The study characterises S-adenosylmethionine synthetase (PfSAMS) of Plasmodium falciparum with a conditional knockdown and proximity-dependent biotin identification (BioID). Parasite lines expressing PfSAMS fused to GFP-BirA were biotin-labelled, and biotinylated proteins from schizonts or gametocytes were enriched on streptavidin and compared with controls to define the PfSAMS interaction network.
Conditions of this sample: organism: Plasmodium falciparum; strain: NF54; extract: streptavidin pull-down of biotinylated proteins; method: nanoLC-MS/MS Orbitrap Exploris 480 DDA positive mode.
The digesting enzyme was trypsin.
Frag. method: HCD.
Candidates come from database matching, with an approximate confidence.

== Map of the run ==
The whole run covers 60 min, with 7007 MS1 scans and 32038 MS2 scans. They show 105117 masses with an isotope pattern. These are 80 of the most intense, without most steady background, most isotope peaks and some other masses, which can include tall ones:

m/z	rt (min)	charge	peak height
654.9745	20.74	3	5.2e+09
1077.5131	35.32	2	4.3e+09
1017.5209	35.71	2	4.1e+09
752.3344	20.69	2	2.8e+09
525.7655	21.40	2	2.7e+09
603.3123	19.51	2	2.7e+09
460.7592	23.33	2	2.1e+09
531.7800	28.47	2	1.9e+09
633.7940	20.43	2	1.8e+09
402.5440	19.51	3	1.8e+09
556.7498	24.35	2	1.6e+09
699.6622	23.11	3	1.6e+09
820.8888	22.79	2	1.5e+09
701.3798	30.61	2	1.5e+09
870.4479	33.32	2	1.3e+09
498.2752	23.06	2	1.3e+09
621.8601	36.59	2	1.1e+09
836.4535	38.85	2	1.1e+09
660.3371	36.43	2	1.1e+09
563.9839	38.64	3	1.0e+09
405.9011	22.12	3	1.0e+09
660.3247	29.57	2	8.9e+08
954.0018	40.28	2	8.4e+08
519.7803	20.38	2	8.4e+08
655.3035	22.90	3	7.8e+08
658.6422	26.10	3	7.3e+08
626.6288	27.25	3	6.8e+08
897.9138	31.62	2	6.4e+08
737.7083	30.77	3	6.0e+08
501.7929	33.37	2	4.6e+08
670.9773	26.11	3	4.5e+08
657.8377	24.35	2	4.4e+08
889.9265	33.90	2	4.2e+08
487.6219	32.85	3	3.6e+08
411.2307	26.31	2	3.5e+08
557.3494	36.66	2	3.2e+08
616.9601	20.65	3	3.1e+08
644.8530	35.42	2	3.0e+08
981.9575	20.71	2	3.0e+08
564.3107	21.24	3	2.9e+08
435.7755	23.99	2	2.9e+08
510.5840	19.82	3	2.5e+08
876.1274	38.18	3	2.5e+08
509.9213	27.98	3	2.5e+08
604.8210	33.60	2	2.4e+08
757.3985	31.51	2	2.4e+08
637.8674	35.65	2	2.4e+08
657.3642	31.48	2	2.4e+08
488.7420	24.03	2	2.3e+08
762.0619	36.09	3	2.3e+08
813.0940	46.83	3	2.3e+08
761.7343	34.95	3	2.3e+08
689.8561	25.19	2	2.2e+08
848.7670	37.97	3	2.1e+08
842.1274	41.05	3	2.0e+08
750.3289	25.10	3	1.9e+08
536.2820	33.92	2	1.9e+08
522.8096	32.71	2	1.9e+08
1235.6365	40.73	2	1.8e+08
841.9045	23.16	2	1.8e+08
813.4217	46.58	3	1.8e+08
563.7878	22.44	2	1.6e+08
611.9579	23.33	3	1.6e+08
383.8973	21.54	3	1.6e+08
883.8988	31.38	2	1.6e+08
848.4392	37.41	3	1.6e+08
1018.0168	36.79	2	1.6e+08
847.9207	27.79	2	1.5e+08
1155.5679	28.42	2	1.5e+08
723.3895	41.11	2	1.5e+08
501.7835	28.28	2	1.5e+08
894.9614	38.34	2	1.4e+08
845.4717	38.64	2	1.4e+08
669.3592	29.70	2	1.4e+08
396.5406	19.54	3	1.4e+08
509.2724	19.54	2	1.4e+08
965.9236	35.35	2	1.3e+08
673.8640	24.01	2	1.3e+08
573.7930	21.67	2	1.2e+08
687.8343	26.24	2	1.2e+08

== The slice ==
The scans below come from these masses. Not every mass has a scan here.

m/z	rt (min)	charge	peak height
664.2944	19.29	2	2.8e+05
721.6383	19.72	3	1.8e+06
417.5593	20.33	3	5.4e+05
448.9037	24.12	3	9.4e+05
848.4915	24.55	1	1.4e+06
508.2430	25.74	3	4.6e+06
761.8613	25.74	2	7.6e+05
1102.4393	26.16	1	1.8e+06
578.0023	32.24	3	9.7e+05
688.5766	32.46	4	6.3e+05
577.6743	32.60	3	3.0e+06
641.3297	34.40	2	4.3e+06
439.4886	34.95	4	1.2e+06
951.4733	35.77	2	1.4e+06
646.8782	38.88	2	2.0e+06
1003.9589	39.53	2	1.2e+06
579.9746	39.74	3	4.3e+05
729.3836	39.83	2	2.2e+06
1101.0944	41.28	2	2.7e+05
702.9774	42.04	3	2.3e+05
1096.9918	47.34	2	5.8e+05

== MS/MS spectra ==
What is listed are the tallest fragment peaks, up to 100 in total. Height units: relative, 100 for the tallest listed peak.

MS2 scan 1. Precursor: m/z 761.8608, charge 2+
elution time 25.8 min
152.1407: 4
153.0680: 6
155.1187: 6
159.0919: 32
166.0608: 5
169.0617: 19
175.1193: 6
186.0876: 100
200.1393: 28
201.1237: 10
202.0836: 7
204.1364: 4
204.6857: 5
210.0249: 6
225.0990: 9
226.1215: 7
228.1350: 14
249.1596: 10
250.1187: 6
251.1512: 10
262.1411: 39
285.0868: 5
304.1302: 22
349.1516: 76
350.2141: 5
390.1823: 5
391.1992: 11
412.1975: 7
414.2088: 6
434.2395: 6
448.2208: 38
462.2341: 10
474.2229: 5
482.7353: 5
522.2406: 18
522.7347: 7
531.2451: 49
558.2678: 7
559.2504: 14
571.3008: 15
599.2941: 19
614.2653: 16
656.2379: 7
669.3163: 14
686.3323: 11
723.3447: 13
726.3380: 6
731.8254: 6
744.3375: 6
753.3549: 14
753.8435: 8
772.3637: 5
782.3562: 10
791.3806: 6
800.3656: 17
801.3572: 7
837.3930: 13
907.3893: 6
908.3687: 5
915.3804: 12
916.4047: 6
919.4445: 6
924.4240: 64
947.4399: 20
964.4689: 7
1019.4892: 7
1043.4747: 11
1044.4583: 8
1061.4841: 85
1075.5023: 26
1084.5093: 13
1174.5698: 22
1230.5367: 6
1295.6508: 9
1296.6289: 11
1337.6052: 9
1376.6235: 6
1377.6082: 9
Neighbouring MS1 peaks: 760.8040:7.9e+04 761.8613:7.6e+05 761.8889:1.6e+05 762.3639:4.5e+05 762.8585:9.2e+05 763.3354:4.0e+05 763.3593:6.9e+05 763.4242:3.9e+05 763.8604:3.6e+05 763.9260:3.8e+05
Possible sequences: {"ANYLHSNFQWDK": "99%"}
Annotated peaks: 186.09 [b2], 1061.48 [y8], 349.15 [b3], 924.42 [y7], 531.25 [y8(2+)], 262.14 [y2], 448.22 [y3], 159.09 [imm. W], 1075.50 [b9], 1174.57 [y9], 947.44 [b8], 599.29 [b5], 169.06 [b2-NH3], 522.24 [y8-H2O(2+)], 800.37 [b7], 571.30 [a5], 669.32 [y10(2+)], 559.25 [y4-NH3], 753.35 [parent-NH3(2+)], 723.34 [y5], 837.39 [y6], 686.33 [b6], 1043.47 [y8-H2O], 391.20 [int. NYL], 462.23 [b4], 782.36 [b7-H2O], 251.15 [int. LH], 225.10 [int. HS], 1044.46 [y8-NH3], 522.73 [y8-NH3(2+)], 558.27 [y4-H2O], 202.08 [int. SN], 1376.62 [b11], 919.44 [a8], 726.34 [y11(2+)], 907.39 [y7-NH3], 434.24 [a4], 474.22 [b8(2+)]

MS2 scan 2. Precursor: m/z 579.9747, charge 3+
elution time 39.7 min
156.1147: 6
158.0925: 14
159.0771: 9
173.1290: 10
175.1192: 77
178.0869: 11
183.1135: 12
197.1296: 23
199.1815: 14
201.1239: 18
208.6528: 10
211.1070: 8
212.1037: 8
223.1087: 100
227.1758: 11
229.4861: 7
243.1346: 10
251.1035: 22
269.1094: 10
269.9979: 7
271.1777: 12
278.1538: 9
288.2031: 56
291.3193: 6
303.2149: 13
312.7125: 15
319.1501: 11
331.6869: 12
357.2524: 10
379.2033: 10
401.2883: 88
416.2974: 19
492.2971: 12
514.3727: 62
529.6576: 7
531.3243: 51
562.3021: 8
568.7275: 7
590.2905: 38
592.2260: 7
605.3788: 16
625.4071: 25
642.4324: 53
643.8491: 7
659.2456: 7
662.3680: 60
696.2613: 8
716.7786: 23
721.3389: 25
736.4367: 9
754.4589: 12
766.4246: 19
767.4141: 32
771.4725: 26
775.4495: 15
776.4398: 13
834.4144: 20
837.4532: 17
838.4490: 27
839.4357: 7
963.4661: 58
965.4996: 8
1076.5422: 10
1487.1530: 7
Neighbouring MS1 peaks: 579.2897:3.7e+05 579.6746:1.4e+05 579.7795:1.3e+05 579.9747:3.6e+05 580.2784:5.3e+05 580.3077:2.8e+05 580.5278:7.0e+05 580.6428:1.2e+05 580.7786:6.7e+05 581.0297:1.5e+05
Possible sequences: {"(-17.03)-QIDLHMIEIMDIKR": "99%"}
Annotated peaks: 175.12 [y1], 662.37 [y5], 963.47 [b8], 531.32 [y4], 590.29 [b5], 721.34 [b6], 197.13 [a2], 834.41 [b7], 416.30 [y3], 775.45 [y6], 158.09 [y1-NH3], 303.21 [y2], 331.69 [y5(2+)], 1076.54 [b9], 208.65 [y3(2+)], 562.30 [a5]

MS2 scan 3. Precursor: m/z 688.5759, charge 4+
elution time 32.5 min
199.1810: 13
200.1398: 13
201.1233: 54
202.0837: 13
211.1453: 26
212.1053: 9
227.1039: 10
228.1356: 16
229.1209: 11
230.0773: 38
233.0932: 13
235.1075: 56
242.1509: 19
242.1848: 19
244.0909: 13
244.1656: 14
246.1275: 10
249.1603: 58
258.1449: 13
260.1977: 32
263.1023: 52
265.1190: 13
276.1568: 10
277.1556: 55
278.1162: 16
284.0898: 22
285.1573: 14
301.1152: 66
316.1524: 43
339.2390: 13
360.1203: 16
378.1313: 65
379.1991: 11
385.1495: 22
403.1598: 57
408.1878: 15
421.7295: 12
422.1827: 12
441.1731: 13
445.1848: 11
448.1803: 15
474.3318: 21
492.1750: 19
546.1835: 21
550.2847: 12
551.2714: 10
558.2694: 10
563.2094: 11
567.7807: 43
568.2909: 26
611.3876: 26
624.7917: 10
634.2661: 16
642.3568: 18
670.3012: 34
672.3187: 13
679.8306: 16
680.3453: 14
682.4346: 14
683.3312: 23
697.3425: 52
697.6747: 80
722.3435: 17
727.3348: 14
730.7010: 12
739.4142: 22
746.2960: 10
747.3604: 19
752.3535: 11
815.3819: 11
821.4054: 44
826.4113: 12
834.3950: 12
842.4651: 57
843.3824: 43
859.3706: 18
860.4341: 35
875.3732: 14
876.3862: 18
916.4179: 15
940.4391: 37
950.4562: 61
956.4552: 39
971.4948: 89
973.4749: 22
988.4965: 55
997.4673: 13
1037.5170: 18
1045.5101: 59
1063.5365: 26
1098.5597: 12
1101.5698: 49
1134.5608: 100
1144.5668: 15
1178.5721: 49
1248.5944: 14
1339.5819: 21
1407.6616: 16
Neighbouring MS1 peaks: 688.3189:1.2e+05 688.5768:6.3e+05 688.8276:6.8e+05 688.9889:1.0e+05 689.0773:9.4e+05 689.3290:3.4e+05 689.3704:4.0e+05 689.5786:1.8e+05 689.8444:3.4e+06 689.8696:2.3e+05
Possible sequences: {"ANDFDVPLKDNDC(+57.02)IYEC(+57.02)AHTILK": "99%"}
Annotated peaks: 1134.56 [y9], 971.49 [y8], 697.67 [y17(3+)+i], 301.12 [b3], 378.13 [int. DFD], 1045.51 [y17(2+)], 842.47 [y7], 697.34 [y17(3+)], 567.78 [y9(2+)], 940.44 [y15(2+)], 260.20 [y2], 611.39 [y5], 683.33 [int. PLKDND], 284.09 [b3-NH3], 474.33 [y4], 546.18 [b5-NH3], 242.18 [y2-H2O], 492.18 [int. NDFD], 876.39 [y14(2+)], 1407.66 [y11], 448.18 [b4], 682.43 [y6], 339.24 [int. PLK], 421.73 [y7(2+)], 563.21 [b5], 558.27 [b10(2+)]

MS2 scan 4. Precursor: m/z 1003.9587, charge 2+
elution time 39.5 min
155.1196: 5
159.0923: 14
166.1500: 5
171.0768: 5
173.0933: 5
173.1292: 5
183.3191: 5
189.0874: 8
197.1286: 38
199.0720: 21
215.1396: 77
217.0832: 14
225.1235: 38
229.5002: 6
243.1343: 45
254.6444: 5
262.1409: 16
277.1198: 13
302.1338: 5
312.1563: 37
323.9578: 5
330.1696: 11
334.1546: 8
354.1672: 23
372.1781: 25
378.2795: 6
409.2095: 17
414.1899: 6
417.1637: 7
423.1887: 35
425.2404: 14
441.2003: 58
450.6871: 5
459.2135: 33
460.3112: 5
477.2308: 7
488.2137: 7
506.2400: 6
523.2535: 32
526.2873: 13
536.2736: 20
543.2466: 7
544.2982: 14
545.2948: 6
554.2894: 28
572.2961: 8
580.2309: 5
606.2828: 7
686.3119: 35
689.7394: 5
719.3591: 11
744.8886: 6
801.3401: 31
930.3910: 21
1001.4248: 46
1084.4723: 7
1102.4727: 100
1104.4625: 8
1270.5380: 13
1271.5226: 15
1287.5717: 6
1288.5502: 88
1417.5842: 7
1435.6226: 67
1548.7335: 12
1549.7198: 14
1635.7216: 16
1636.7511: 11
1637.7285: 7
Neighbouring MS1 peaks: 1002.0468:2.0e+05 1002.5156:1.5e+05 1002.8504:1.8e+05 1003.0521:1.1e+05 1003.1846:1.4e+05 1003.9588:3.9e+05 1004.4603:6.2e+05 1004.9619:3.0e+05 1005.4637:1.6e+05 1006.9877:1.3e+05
Possible sequences: {"EIESLFWTAEDYNFDK": "99%"}
Annotated peaks: 1102.47 [y9], 1288.55 [y10], 215.14 [a2], 1435.62 [y11], 441.20 [b4-H2O], 1001.42 [y8], 243.13 [b2], 225.12 [b2-H2O], 312.16 [int. IES-H2O], 686.31 [y5], 459.21 [b4], 523.25 [y4], 801.34 [y6], 554.29 [b5-H2O], 372.18 [b3], 354.17 [b3-H2O], 930.39 [y7], 199.07 [int. ES-H2O], 409.21 [y3], 1635.72 [y13], 262.14 [y2], 1271.52 [y10-NH3], 544.30 [a5], 217.08 [int. ES], 159.09 [imm. W], 1270.54 [y10-H2O], 330.17 [int. IES], 719.36 [b6], 334.15 [int. FW], 572.30 [b5], 189.09 [int. ES-CO], 1084.47 [y9-H2O], 417.16 [int. TAED], 488.21 [int. WTAE], 506.24 [int. FWTA], 302.13 [int. TAE], 173.09 [int. TA]

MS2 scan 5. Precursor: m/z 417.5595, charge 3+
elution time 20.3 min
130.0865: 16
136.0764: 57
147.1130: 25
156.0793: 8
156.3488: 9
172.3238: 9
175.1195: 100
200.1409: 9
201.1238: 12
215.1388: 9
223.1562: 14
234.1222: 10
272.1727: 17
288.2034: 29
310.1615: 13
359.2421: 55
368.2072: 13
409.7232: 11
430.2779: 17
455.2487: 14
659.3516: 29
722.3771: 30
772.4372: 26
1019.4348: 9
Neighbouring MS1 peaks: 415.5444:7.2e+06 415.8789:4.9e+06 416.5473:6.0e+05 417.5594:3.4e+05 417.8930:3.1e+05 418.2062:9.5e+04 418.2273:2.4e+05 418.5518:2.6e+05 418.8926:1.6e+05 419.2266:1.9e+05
Possible sequences: {"NNIHINDAAIR": "99%"}
Annotated peaks: 175.12 [y1], 359.24 [y3], 659.35 [y6], 288.20 [y2], 772.44 [y7], 430.28 [y4], 455.25 [y8(2+)]

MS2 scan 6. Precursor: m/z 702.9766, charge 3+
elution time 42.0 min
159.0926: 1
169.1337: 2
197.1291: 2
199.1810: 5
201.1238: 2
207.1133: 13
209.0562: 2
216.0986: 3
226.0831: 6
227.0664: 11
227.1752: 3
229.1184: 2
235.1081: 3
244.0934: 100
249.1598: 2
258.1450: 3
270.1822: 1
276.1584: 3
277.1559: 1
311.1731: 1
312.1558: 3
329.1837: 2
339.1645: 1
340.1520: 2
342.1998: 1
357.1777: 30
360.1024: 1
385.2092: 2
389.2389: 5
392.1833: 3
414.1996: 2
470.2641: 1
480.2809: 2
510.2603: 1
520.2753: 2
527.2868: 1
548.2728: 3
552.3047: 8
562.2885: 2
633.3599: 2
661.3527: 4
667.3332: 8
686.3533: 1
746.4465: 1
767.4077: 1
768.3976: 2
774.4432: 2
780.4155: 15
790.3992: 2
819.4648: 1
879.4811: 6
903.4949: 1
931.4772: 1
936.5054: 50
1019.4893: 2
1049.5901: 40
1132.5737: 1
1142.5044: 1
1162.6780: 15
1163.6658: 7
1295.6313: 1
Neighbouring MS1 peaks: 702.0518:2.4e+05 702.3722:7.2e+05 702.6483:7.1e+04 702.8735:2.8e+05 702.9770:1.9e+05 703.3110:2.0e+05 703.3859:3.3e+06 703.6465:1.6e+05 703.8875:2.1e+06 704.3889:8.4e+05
Possible sequences: no confident match
Seems to contain ions of: DQILGVLDYLEK (2+, m/z 703.39): 244.09 [b2], 357.18 [b3], 389.24 [y3], 470.26 [b4], 552.30 [y4], 667.33 [y5], 780.42 [y6], 879.48 [y7], 936.51 [y8], 1049.59 [y9], 1162.68 [y10]

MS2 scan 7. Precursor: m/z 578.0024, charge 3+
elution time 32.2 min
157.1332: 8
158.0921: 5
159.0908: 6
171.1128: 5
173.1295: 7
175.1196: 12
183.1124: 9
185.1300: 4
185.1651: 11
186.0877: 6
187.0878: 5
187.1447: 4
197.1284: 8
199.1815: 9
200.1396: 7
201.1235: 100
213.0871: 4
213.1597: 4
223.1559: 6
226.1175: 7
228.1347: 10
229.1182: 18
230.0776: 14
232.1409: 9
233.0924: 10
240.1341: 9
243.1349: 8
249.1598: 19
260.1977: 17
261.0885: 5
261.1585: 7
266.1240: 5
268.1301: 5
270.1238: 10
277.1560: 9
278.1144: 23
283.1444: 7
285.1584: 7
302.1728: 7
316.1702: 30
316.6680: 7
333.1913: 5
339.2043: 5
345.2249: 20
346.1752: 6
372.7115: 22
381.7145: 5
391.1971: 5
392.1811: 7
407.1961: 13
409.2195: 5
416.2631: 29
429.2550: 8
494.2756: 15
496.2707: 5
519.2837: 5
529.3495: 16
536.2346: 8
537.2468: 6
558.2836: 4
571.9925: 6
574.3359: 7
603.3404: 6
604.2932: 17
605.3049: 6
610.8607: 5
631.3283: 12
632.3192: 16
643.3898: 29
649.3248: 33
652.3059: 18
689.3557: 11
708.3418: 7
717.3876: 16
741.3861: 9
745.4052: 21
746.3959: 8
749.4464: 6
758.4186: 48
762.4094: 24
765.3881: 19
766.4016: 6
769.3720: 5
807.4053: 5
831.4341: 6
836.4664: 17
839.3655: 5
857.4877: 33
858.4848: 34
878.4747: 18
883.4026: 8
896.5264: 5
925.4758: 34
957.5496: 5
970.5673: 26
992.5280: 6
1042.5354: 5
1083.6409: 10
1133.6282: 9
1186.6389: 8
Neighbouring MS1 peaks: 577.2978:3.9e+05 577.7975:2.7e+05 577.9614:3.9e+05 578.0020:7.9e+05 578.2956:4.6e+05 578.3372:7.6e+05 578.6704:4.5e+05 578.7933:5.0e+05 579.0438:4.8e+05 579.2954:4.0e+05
Possible sequences: {"QGVVQHLLVN(+0.98)NLAIGR": "95%"}
Annotated peaks: 758.42 [y7], 858.48 [b8-NH3], 857.49 [y8], 316.17 [b6-H2O(2+)], 416.26 [y4], 643.39 [y6], 970.57 [y9], 372.71 [b7-H2O(2+)], 745.41 [b7-NH3], 345.22 [y3], 632.32 [b6-NH3], 529.35 [y5], 494.28 [b5-H2O], 631.33 [b6-H2O], 175.12 [y1], 232.14 [y2], 741.39 [y7-NH3], 429.26 [b8-H2O(2+)], 285.16 [b3], 571.99 [parent-H2O(3+)], 186.09 [b2], 957.55 [b9-NH3], 610.86 [y11(2+)], 158.09 [a2], 381.71 [b7(2+)], 268.13 [b3-NH3]

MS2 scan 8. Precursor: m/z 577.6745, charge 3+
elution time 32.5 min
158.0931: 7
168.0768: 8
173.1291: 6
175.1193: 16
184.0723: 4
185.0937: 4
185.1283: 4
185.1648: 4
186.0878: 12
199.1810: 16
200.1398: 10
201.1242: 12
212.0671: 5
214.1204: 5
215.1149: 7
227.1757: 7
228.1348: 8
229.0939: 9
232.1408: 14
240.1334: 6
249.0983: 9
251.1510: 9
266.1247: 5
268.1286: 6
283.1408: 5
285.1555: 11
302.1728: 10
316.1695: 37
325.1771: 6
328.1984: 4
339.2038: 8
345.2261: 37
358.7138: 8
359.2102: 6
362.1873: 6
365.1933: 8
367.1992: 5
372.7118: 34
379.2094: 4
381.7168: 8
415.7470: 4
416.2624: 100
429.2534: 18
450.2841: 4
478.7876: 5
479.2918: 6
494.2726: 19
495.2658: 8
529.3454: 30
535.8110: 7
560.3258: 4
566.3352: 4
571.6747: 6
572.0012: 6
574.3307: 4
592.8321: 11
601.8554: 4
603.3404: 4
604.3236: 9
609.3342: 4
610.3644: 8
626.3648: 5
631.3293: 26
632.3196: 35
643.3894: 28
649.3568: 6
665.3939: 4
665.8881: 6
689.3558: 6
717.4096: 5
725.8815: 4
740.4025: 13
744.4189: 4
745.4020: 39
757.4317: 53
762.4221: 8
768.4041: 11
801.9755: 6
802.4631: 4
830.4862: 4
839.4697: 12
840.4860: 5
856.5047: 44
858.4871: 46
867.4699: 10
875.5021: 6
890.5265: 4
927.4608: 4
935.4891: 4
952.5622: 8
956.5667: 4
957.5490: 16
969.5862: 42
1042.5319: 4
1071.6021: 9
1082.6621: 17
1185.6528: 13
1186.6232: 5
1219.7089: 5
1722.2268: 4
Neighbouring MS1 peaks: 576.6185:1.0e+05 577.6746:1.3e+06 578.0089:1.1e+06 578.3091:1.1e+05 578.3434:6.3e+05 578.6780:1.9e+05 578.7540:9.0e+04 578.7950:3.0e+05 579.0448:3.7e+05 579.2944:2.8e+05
Compared with scan 7, this peptide measures about 0.98 Da lighter. The peaks in common include scan 7's b3, b7(2+), y1, y2, y3, y4, y5 and y6. Moved by the same mass, divided by the ion's charge: that scan's y7 to 757.43, y8 to 856.50, y9 to 969.59, y11(2+) to 610.36.
Possible sequences: {"QGVVQHLLVNNLAIGR": "99%"}
Annotated peaks: 416.26 [y4], 757.43 [y7], 858.49 [b8-NH3], 856.50 [y8], 969.59 [y9], 745.40 [b7-NH3], 345.23 [y3], 316.17 [b6-H2O(2+)], 632.32 [b6-NH3], 372.71 [b7-H2O(2+)], 529.35 [y5], 643.39 [y6], 631.33 [b6-H2O], 494.27 [b5-H2O], 429.25 [b8-H2O(2+)], 1082.66 [y10], 175.12 [y1], 199.18 [int. LL-CO], 957.55 [b9-NH3], 232.14 [y2], 740.40 [y7-NH3], 839.47 [y8-NH3], 186.09 [b2], 285.16 [b3], 592.83 [b11-H2O(2+)], 200.14 [int. VQ-CO], 229.09 [int. NN], 1071.60 [b10-NH3], 251.15 [int. HL], 228.13 [int. VQ], 610.36 [y11(2+)], 952.56 [y9-NH3], 381.72 [b7(2+)], 365.19 [int. VQH], 168.08 [b2-H2O], 762.42 [b7], 535.81 [b10-H2O(2+)], 215.11 [y2-NH3], 158.09 [a2], 227.18 [int. LL], 572.00 [parent-NH3(3+)], 268.13 [b3-NH3], 875.50 [b8], 571.67 [parent-H2O(3+)], 801.98 [y15(2+)], 325.18 [b6(2+)], 665.89 [y12-NH3(2+)], 626.36 [y6-NH3], 478.79 [b9-H2O(2+)], 266.12 [int. QH], 367.20 [b4-NH3], 214.12 [int. VN], 744.42 [b7-H2O], 328.20 [y3-NH3], 601.86 [y11-NH3(2+)], 185.13 [int. LA], 956.57 [b9-H2O], 379.21 [int. QHL]

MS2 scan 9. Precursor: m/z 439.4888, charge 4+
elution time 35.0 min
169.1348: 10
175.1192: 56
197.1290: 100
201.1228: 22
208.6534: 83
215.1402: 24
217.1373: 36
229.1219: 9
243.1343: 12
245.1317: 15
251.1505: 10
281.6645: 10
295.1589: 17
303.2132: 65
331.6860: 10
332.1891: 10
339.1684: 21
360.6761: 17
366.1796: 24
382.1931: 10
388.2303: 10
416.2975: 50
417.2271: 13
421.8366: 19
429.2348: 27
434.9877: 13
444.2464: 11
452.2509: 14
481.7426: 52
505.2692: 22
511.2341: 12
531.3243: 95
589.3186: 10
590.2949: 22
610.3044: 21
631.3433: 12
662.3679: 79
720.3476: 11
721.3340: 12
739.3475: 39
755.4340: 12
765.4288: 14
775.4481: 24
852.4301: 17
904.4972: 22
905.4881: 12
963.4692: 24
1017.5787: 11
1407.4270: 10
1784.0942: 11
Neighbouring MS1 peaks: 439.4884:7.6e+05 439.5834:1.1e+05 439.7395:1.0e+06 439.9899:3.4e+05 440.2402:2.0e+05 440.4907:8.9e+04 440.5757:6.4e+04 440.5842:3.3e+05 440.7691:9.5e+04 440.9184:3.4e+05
Relative to scan 2, this peptide measures about 17.02 Da heavier. The peaks in common include scan 2's y1, y2, y3, y3(2+), y4, y5, y5(2+) and y6.
Possible sequences: {"QIDLHMIEIMDIKR": "99%"}
Annotated peaks: 531.32 [y4], 208.65 [y3(2+)], 662.37 [y5], 303.21 [y2], 175.12 [y1], 481.74 [b8-H2O(2+)], 416.30 [y3], 217.14 [int. MI-CO], 429.23 [y10(3+)], 963.47 [b8-NH3], 775.45 [y6], 366.18 [int. DLH], 215.14 [int. IE-CO], 505.27 [y12(3+)], 590.29 [b5-NH3], 904.50 [y7], 339.17 [b3-H2O], 360.68 [b6-H2O(2+)], 295.16 [b5-H2O(2+)], 245.13 [int. MI], 452.25 [b4-H2O], 417.23 [b7-H2O(2+)], 434.99 [parent-H2O(4+)], 243.13 [int. IE], 721.33 [b6-NH3], 511.23 [int. HMIE], 1017.58 [y8], 720.35 [b6-H2O], 382.19 [int. LHM], 251.15 [int. LH], 388.23 [y6(2+)], 589.32 [b5-H2O], 331.69 [y5(2+)]

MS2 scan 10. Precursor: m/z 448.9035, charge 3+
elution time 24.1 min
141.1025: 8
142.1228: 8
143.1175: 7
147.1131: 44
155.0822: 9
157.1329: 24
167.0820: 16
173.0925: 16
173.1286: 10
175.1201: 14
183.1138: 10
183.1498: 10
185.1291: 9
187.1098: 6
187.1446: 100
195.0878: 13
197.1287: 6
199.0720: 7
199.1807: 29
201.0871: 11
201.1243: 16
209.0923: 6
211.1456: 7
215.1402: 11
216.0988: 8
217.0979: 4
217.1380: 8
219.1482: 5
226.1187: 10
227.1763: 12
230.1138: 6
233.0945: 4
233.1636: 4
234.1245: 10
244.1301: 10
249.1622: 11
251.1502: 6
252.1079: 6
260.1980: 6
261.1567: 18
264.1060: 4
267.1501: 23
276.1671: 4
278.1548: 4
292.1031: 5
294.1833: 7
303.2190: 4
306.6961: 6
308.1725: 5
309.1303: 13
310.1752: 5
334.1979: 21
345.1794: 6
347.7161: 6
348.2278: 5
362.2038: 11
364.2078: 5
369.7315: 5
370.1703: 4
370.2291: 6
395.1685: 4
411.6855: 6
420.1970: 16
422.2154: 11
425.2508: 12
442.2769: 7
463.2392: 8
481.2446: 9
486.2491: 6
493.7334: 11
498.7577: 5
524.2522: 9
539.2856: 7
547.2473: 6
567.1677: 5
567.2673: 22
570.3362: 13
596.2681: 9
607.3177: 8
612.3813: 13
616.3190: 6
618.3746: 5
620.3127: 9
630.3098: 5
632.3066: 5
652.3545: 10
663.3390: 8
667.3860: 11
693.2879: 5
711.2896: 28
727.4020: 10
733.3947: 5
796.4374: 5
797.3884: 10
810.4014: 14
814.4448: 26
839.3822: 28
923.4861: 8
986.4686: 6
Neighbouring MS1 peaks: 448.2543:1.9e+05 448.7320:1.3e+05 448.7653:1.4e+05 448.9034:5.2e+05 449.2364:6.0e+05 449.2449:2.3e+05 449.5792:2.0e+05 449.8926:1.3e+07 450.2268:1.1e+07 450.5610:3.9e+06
Possible sequences: {"LNGHIFDVSTNK": "99%"}
Annotated peaks: 147.11 [y1], 261.16 [y2], 173.09 [y3-NH3(2+)], 810.40 [y7], 422.22 [b4], 362.20 [y3], 797.39 [b7], 244.13 [y2-NH3], 663.34 [y6], 923.49 [y8], 345.18 [y3-NH3]

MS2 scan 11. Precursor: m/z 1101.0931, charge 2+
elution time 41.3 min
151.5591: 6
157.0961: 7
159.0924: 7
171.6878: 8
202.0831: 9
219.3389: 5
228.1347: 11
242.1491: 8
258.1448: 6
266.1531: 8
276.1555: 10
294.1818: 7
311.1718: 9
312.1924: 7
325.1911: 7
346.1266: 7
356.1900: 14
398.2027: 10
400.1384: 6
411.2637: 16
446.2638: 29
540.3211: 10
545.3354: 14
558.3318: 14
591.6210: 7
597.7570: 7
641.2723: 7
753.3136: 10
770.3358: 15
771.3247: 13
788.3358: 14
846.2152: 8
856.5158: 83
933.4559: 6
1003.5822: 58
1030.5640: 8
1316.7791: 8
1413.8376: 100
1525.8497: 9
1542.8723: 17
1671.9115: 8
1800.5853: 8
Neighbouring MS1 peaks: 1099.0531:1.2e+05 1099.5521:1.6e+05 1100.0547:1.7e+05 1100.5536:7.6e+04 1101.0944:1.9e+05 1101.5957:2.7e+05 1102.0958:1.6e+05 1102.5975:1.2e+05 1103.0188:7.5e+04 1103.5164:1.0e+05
Possible sequences: {"AGINSSEEPTIVFPTIVGIEK": "99%"}
Annotated peaks: 1413.84 [y13], 856.52 [y8], 1003.58 [y9], 446.26 [y4], 1542.87 [y14], 770.34 [b8-H2O], 356.19 [b4], 545.34 [y5], 788.34 [b8], 558.33 [int. PTIVF], 771.32 [b8-NH3], 228.13 [int. IN], 276.16 [y2], 1525.85 [y14-NH3], 202.08 [int. NS], 1671.91 [y15], 1316.78 [y12], 242.15 [b3], 312.19 [int. PTI], 346.13 [int. SEE], 157.10 [int. VG], 294.18 [int. PTI-H2O], 258.14 [y2-H2O]

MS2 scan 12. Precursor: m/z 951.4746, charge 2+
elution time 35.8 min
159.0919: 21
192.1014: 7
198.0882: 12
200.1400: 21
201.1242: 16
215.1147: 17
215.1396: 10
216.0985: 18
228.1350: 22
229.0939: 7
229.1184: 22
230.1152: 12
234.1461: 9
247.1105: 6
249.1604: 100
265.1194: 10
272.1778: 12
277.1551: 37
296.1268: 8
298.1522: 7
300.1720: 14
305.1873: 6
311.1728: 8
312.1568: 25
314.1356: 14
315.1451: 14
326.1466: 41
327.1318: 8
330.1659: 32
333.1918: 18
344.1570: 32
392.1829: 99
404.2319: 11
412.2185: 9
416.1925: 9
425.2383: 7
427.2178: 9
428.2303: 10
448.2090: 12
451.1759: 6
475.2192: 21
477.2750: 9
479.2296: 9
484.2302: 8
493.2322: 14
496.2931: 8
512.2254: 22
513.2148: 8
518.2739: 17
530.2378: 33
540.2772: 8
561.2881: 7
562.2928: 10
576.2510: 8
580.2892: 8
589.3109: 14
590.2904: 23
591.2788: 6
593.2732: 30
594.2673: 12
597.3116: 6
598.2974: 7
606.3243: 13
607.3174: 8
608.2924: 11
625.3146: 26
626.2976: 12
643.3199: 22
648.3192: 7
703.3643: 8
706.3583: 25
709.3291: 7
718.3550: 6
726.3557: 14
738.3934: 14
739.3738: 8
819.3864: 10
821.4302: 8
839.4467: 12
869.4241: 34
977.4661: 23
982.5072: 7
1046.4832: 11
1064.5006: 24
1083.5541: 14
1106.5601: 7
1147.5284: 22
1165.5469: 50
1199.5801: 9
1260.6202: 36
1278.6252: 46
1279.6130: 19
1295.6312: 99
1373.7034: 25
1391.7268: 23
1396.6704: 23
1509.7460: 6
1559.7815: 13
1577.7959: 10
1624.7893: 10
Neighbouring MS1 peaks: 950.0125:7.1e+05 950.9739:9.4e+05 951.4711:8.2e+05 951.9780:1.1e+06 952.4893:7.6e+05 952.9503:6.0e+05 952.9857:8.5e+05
Possible sequences: {"YIDLTPDTLYINNMSK as its M+1 isotope": "99%"}
Annotated peaks: 249.16 [a2], 392.18 [b3], 1295.63 [y11], 277.16 [b2], 869.42 [y7], 330.17 [int. DLT], 593.27 [y5], 312.16 [int. DLT-H2O], 706.36 [y6], 1396.67 [y12], 493.23 [int. DTLY], 314.14 [int. TPD], 1083.55 [y9], 1624.79 [y14], 234.15 [y2], 427.22 [int. DLTP], 479.23 [y4], 576.25 [y5-NH3], 296.13 [int. TPD-H2O], 703.36 [b6], 648.32 [y11(2+)], 982.51 [y8], 591.28 [y10-NH3(2+)]

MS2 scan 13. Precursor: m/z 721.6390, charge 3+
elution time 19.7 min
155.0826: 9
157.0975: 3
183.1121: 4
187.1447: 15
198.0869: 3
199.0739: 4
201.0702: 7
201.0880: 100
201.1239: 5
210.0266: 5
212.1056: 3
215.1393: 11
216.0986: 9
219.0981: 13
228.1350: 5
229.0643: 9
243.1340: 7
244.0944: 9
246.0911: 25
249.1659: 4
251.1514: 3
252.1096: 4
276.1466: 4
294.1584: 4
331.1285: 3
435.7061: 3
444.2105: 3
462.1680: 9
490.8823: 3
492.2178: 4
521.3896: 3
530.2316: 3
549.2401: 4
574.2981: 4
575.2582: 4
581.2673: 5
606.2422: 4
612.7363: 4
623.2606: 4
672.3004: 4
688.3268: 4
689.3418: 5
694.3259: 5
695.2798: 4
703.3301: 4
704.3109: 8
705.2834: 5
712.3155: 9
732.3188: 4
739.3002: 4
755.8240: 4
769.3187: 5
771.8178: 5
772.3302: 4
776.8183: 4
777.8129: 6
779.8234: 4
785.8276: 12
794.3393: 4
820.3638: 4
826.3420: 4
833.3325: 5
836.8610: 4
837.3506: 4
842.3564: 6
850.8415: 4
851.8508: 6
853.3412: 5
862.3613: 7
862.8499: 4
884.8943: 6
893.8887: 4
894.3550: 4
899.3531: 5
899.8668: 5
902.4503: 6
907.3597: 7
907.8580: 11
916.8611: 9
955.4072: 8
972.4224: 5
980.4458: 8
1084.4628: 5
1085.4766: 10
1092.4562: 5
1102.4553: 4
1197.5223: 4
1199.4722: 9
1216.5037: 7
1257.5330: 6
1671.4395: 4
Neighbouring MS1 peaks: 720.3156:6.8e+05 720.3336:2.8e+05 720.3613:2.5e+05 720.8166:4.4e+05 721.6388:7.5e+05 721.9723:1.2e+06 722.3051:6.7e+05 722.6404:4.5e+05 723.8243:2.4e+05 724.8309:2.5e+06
Possible sequences: {"MNTDIHNEEDKNEC(+57.02)TIEA": "99%"}
Annotated peaks: 201.09 [y2-H2O], 246.09 [b2], 219.10 [y2], 785.83 [b13(2+)], 907.86 [b15-NH3(2+)], 1199.47 [b10], 462.17 [b4], 229.06 [b2-NH3], 712.32 [b6], 955.41 [b8], 907.36 [b15-H2O(2+)], 842.36 [y14-H2O(2+)], 1084.46 [b9], 899.87 [y15-H2O(2+)], 575.26 [b5], 776.82 [b13-H2O(2+)], 826.34 [b7], 695.28 [b6-NH3], 444.21 [int. NTDI], 331.13 [int. NTD]

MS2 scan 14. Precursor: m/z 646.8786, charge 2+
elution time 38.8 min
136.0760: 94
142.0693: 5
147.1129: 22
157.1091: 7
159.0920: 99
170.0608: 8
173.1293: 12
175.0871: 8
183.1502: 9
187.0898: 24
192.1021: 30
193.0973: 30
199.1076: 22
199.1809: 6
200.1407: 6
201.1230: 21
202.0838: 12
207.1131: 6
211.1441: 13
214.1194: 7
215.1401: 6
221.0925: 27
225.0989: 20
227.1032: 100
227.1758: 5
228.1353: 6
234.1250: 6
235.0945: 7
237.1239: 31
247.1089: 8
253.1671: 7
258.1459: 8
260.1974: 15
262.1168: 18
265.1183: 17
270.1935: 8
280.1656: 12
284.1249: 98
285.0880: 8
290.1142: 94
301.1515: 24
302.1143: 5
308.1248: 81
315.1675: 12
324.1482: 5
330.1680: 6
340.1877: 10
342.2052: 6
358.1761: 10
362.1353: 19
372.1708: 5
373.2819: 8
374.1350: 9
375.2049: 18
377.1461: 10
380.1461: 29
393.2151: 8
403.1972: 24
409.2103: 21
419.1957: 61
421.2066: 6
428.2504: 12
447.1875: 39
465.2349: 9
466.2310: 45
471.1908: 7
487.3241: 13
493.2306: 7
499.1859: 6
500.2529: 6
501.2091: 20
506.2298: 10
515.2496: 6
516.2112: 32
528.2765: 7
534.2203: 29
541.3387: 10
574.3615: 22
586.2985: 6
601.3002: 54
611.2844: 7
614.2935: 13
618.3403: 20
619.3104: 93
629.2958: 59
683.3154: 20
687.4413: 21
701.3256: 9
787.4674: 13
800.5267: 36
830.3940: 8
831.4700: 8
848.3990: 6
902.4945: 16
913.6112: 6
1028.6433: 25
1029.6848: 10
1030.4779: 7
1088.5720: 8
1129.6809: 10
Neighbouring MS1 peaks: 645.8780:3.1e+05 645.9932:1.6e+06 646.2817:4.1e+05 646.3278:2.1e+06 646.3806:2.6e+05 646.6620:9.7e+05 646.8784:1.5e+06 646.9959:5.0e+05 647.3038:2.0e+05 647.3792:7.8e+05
Possible sequences: {"YTDILISNILK": "99%"}
Annotated peaks: 136.08 [imm. Y], 800.53 [y7], 237.12 [a2], 380.15 [b3], 1028.64 [y9], 574.36 [y5], 147.11 [y1], 687.44 [y6], 362.14 [b3-H2O], 265.12 [b2], 260.20 [y2], 487.32 [y4], 1129.68 [y10], 465.23 [a4], 373.28 [y3], 247.11 [b2-H2O], 493.23 [b4], 913.61 [y8]

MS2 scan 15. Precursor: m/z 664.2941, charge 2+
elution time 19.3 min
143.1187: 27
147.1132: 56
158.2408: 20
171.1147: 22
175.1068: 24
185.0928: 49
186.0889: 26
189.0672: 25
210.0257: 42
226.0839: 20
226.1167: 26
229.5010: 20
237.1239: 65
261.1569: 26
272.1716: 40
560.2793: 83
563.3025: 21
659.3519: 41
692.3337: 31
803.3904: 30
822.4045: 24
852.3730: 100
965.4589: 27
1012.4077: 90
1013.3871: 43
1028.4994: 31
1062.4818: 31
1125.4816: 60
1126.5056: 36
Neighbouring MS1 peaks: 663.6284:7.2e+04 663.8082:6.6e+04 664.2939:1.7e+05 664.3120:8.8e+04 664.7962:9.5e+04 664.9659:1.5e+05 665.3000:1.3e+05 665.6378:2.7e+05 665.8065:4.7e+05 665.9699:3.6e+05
Possible sequences: {"TTLC(+57.02)C(+57.02)EYQPR": "99%"}
Annotated peaks: 852.37 [y6], 1012.41 [y7], 1125.48 [y8], 185.09 [b2-H2O], 272.17 [y2], 692.33 [y5], 175.11 [a2], 563.30 [y4]

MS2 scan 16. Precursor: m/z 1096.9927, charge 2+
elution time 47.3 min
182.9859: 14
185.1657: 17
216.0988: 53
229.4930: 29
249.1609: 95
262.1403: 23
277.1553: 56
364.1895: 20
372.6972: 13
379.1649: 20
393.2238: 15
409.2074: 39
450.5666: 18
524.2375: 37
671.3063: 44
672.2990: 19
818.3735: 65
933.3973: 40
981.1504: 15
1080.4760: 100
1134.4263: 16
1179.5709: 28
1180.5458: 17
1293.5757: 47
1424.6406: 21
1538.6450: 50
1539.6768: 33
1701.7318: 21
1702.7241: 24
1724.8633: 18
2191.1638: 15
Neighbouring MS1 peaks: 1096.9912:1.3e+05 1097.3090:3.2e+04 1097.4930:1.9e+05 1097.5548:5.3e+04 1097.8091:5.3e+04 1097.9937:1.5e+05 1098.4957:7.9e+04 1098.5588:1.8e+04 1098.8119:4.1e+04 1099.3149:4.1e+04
Possible sequences: {"YLSQYNMNVFDFFDFDK": "99%"}
Annotated peaks: 1080.48 [y8], 249.16 [a2], 818.37 [y6], 277.16 [b2], 216.10 [int. SQ], 1538.65 [y12], 1293.58 [y10], 671.31 [y5], 933.40 [y7], 409.21 [y3], 524.24 [y4], 1702.72 [y13+i], 262.14 [y2], 1701.73 [y13], 1424.64 [y11], 379.16 [int. SQY], 364.19 [b3]

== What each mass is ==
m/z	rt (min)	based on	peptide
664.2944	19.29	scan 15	TTLC(+57.02)C(+57.02)EYQPR
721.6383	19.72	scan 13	MNTDIHNEEDKNEC(+57.02)TIEA
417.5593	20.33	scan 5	NNIHINDAAIR
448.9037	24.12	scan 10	LNGHIFDVSTNK
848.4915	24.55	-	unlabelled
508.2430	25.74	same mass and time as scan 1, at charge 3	ANYLHSNFQWDK
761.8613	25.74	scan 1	ANYLHSNFQWDK
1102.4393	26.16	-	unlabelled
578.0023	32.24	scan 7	QGVVQHLLVN(+0.98)NLAIGR
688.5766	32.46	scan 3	ANDFDVPLKDNDC(+57.02)IYEC(+57.02)AHTILK
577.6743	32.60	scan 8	QGVVQHLLVNNLAIGR
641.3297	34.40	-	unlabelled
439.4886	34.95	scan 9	QIDLHMIEIMDIKR
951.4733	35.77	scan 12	YIDLTPDTLYINNMSK as its M+1 isotope
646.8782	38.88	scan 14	YTDILISNILK
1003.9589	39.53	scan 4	EIESLFWTAEDYNFDK
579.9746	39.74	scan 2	(-17.03)-QIDLHMIEIMDIKR
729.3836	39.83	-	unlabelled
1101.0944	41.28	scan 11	AGINSSEEPTIVFPTIVGIEK
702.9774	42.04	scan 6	unlabelled
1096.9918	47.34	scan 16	YLSQYNMNVFDFFDFDK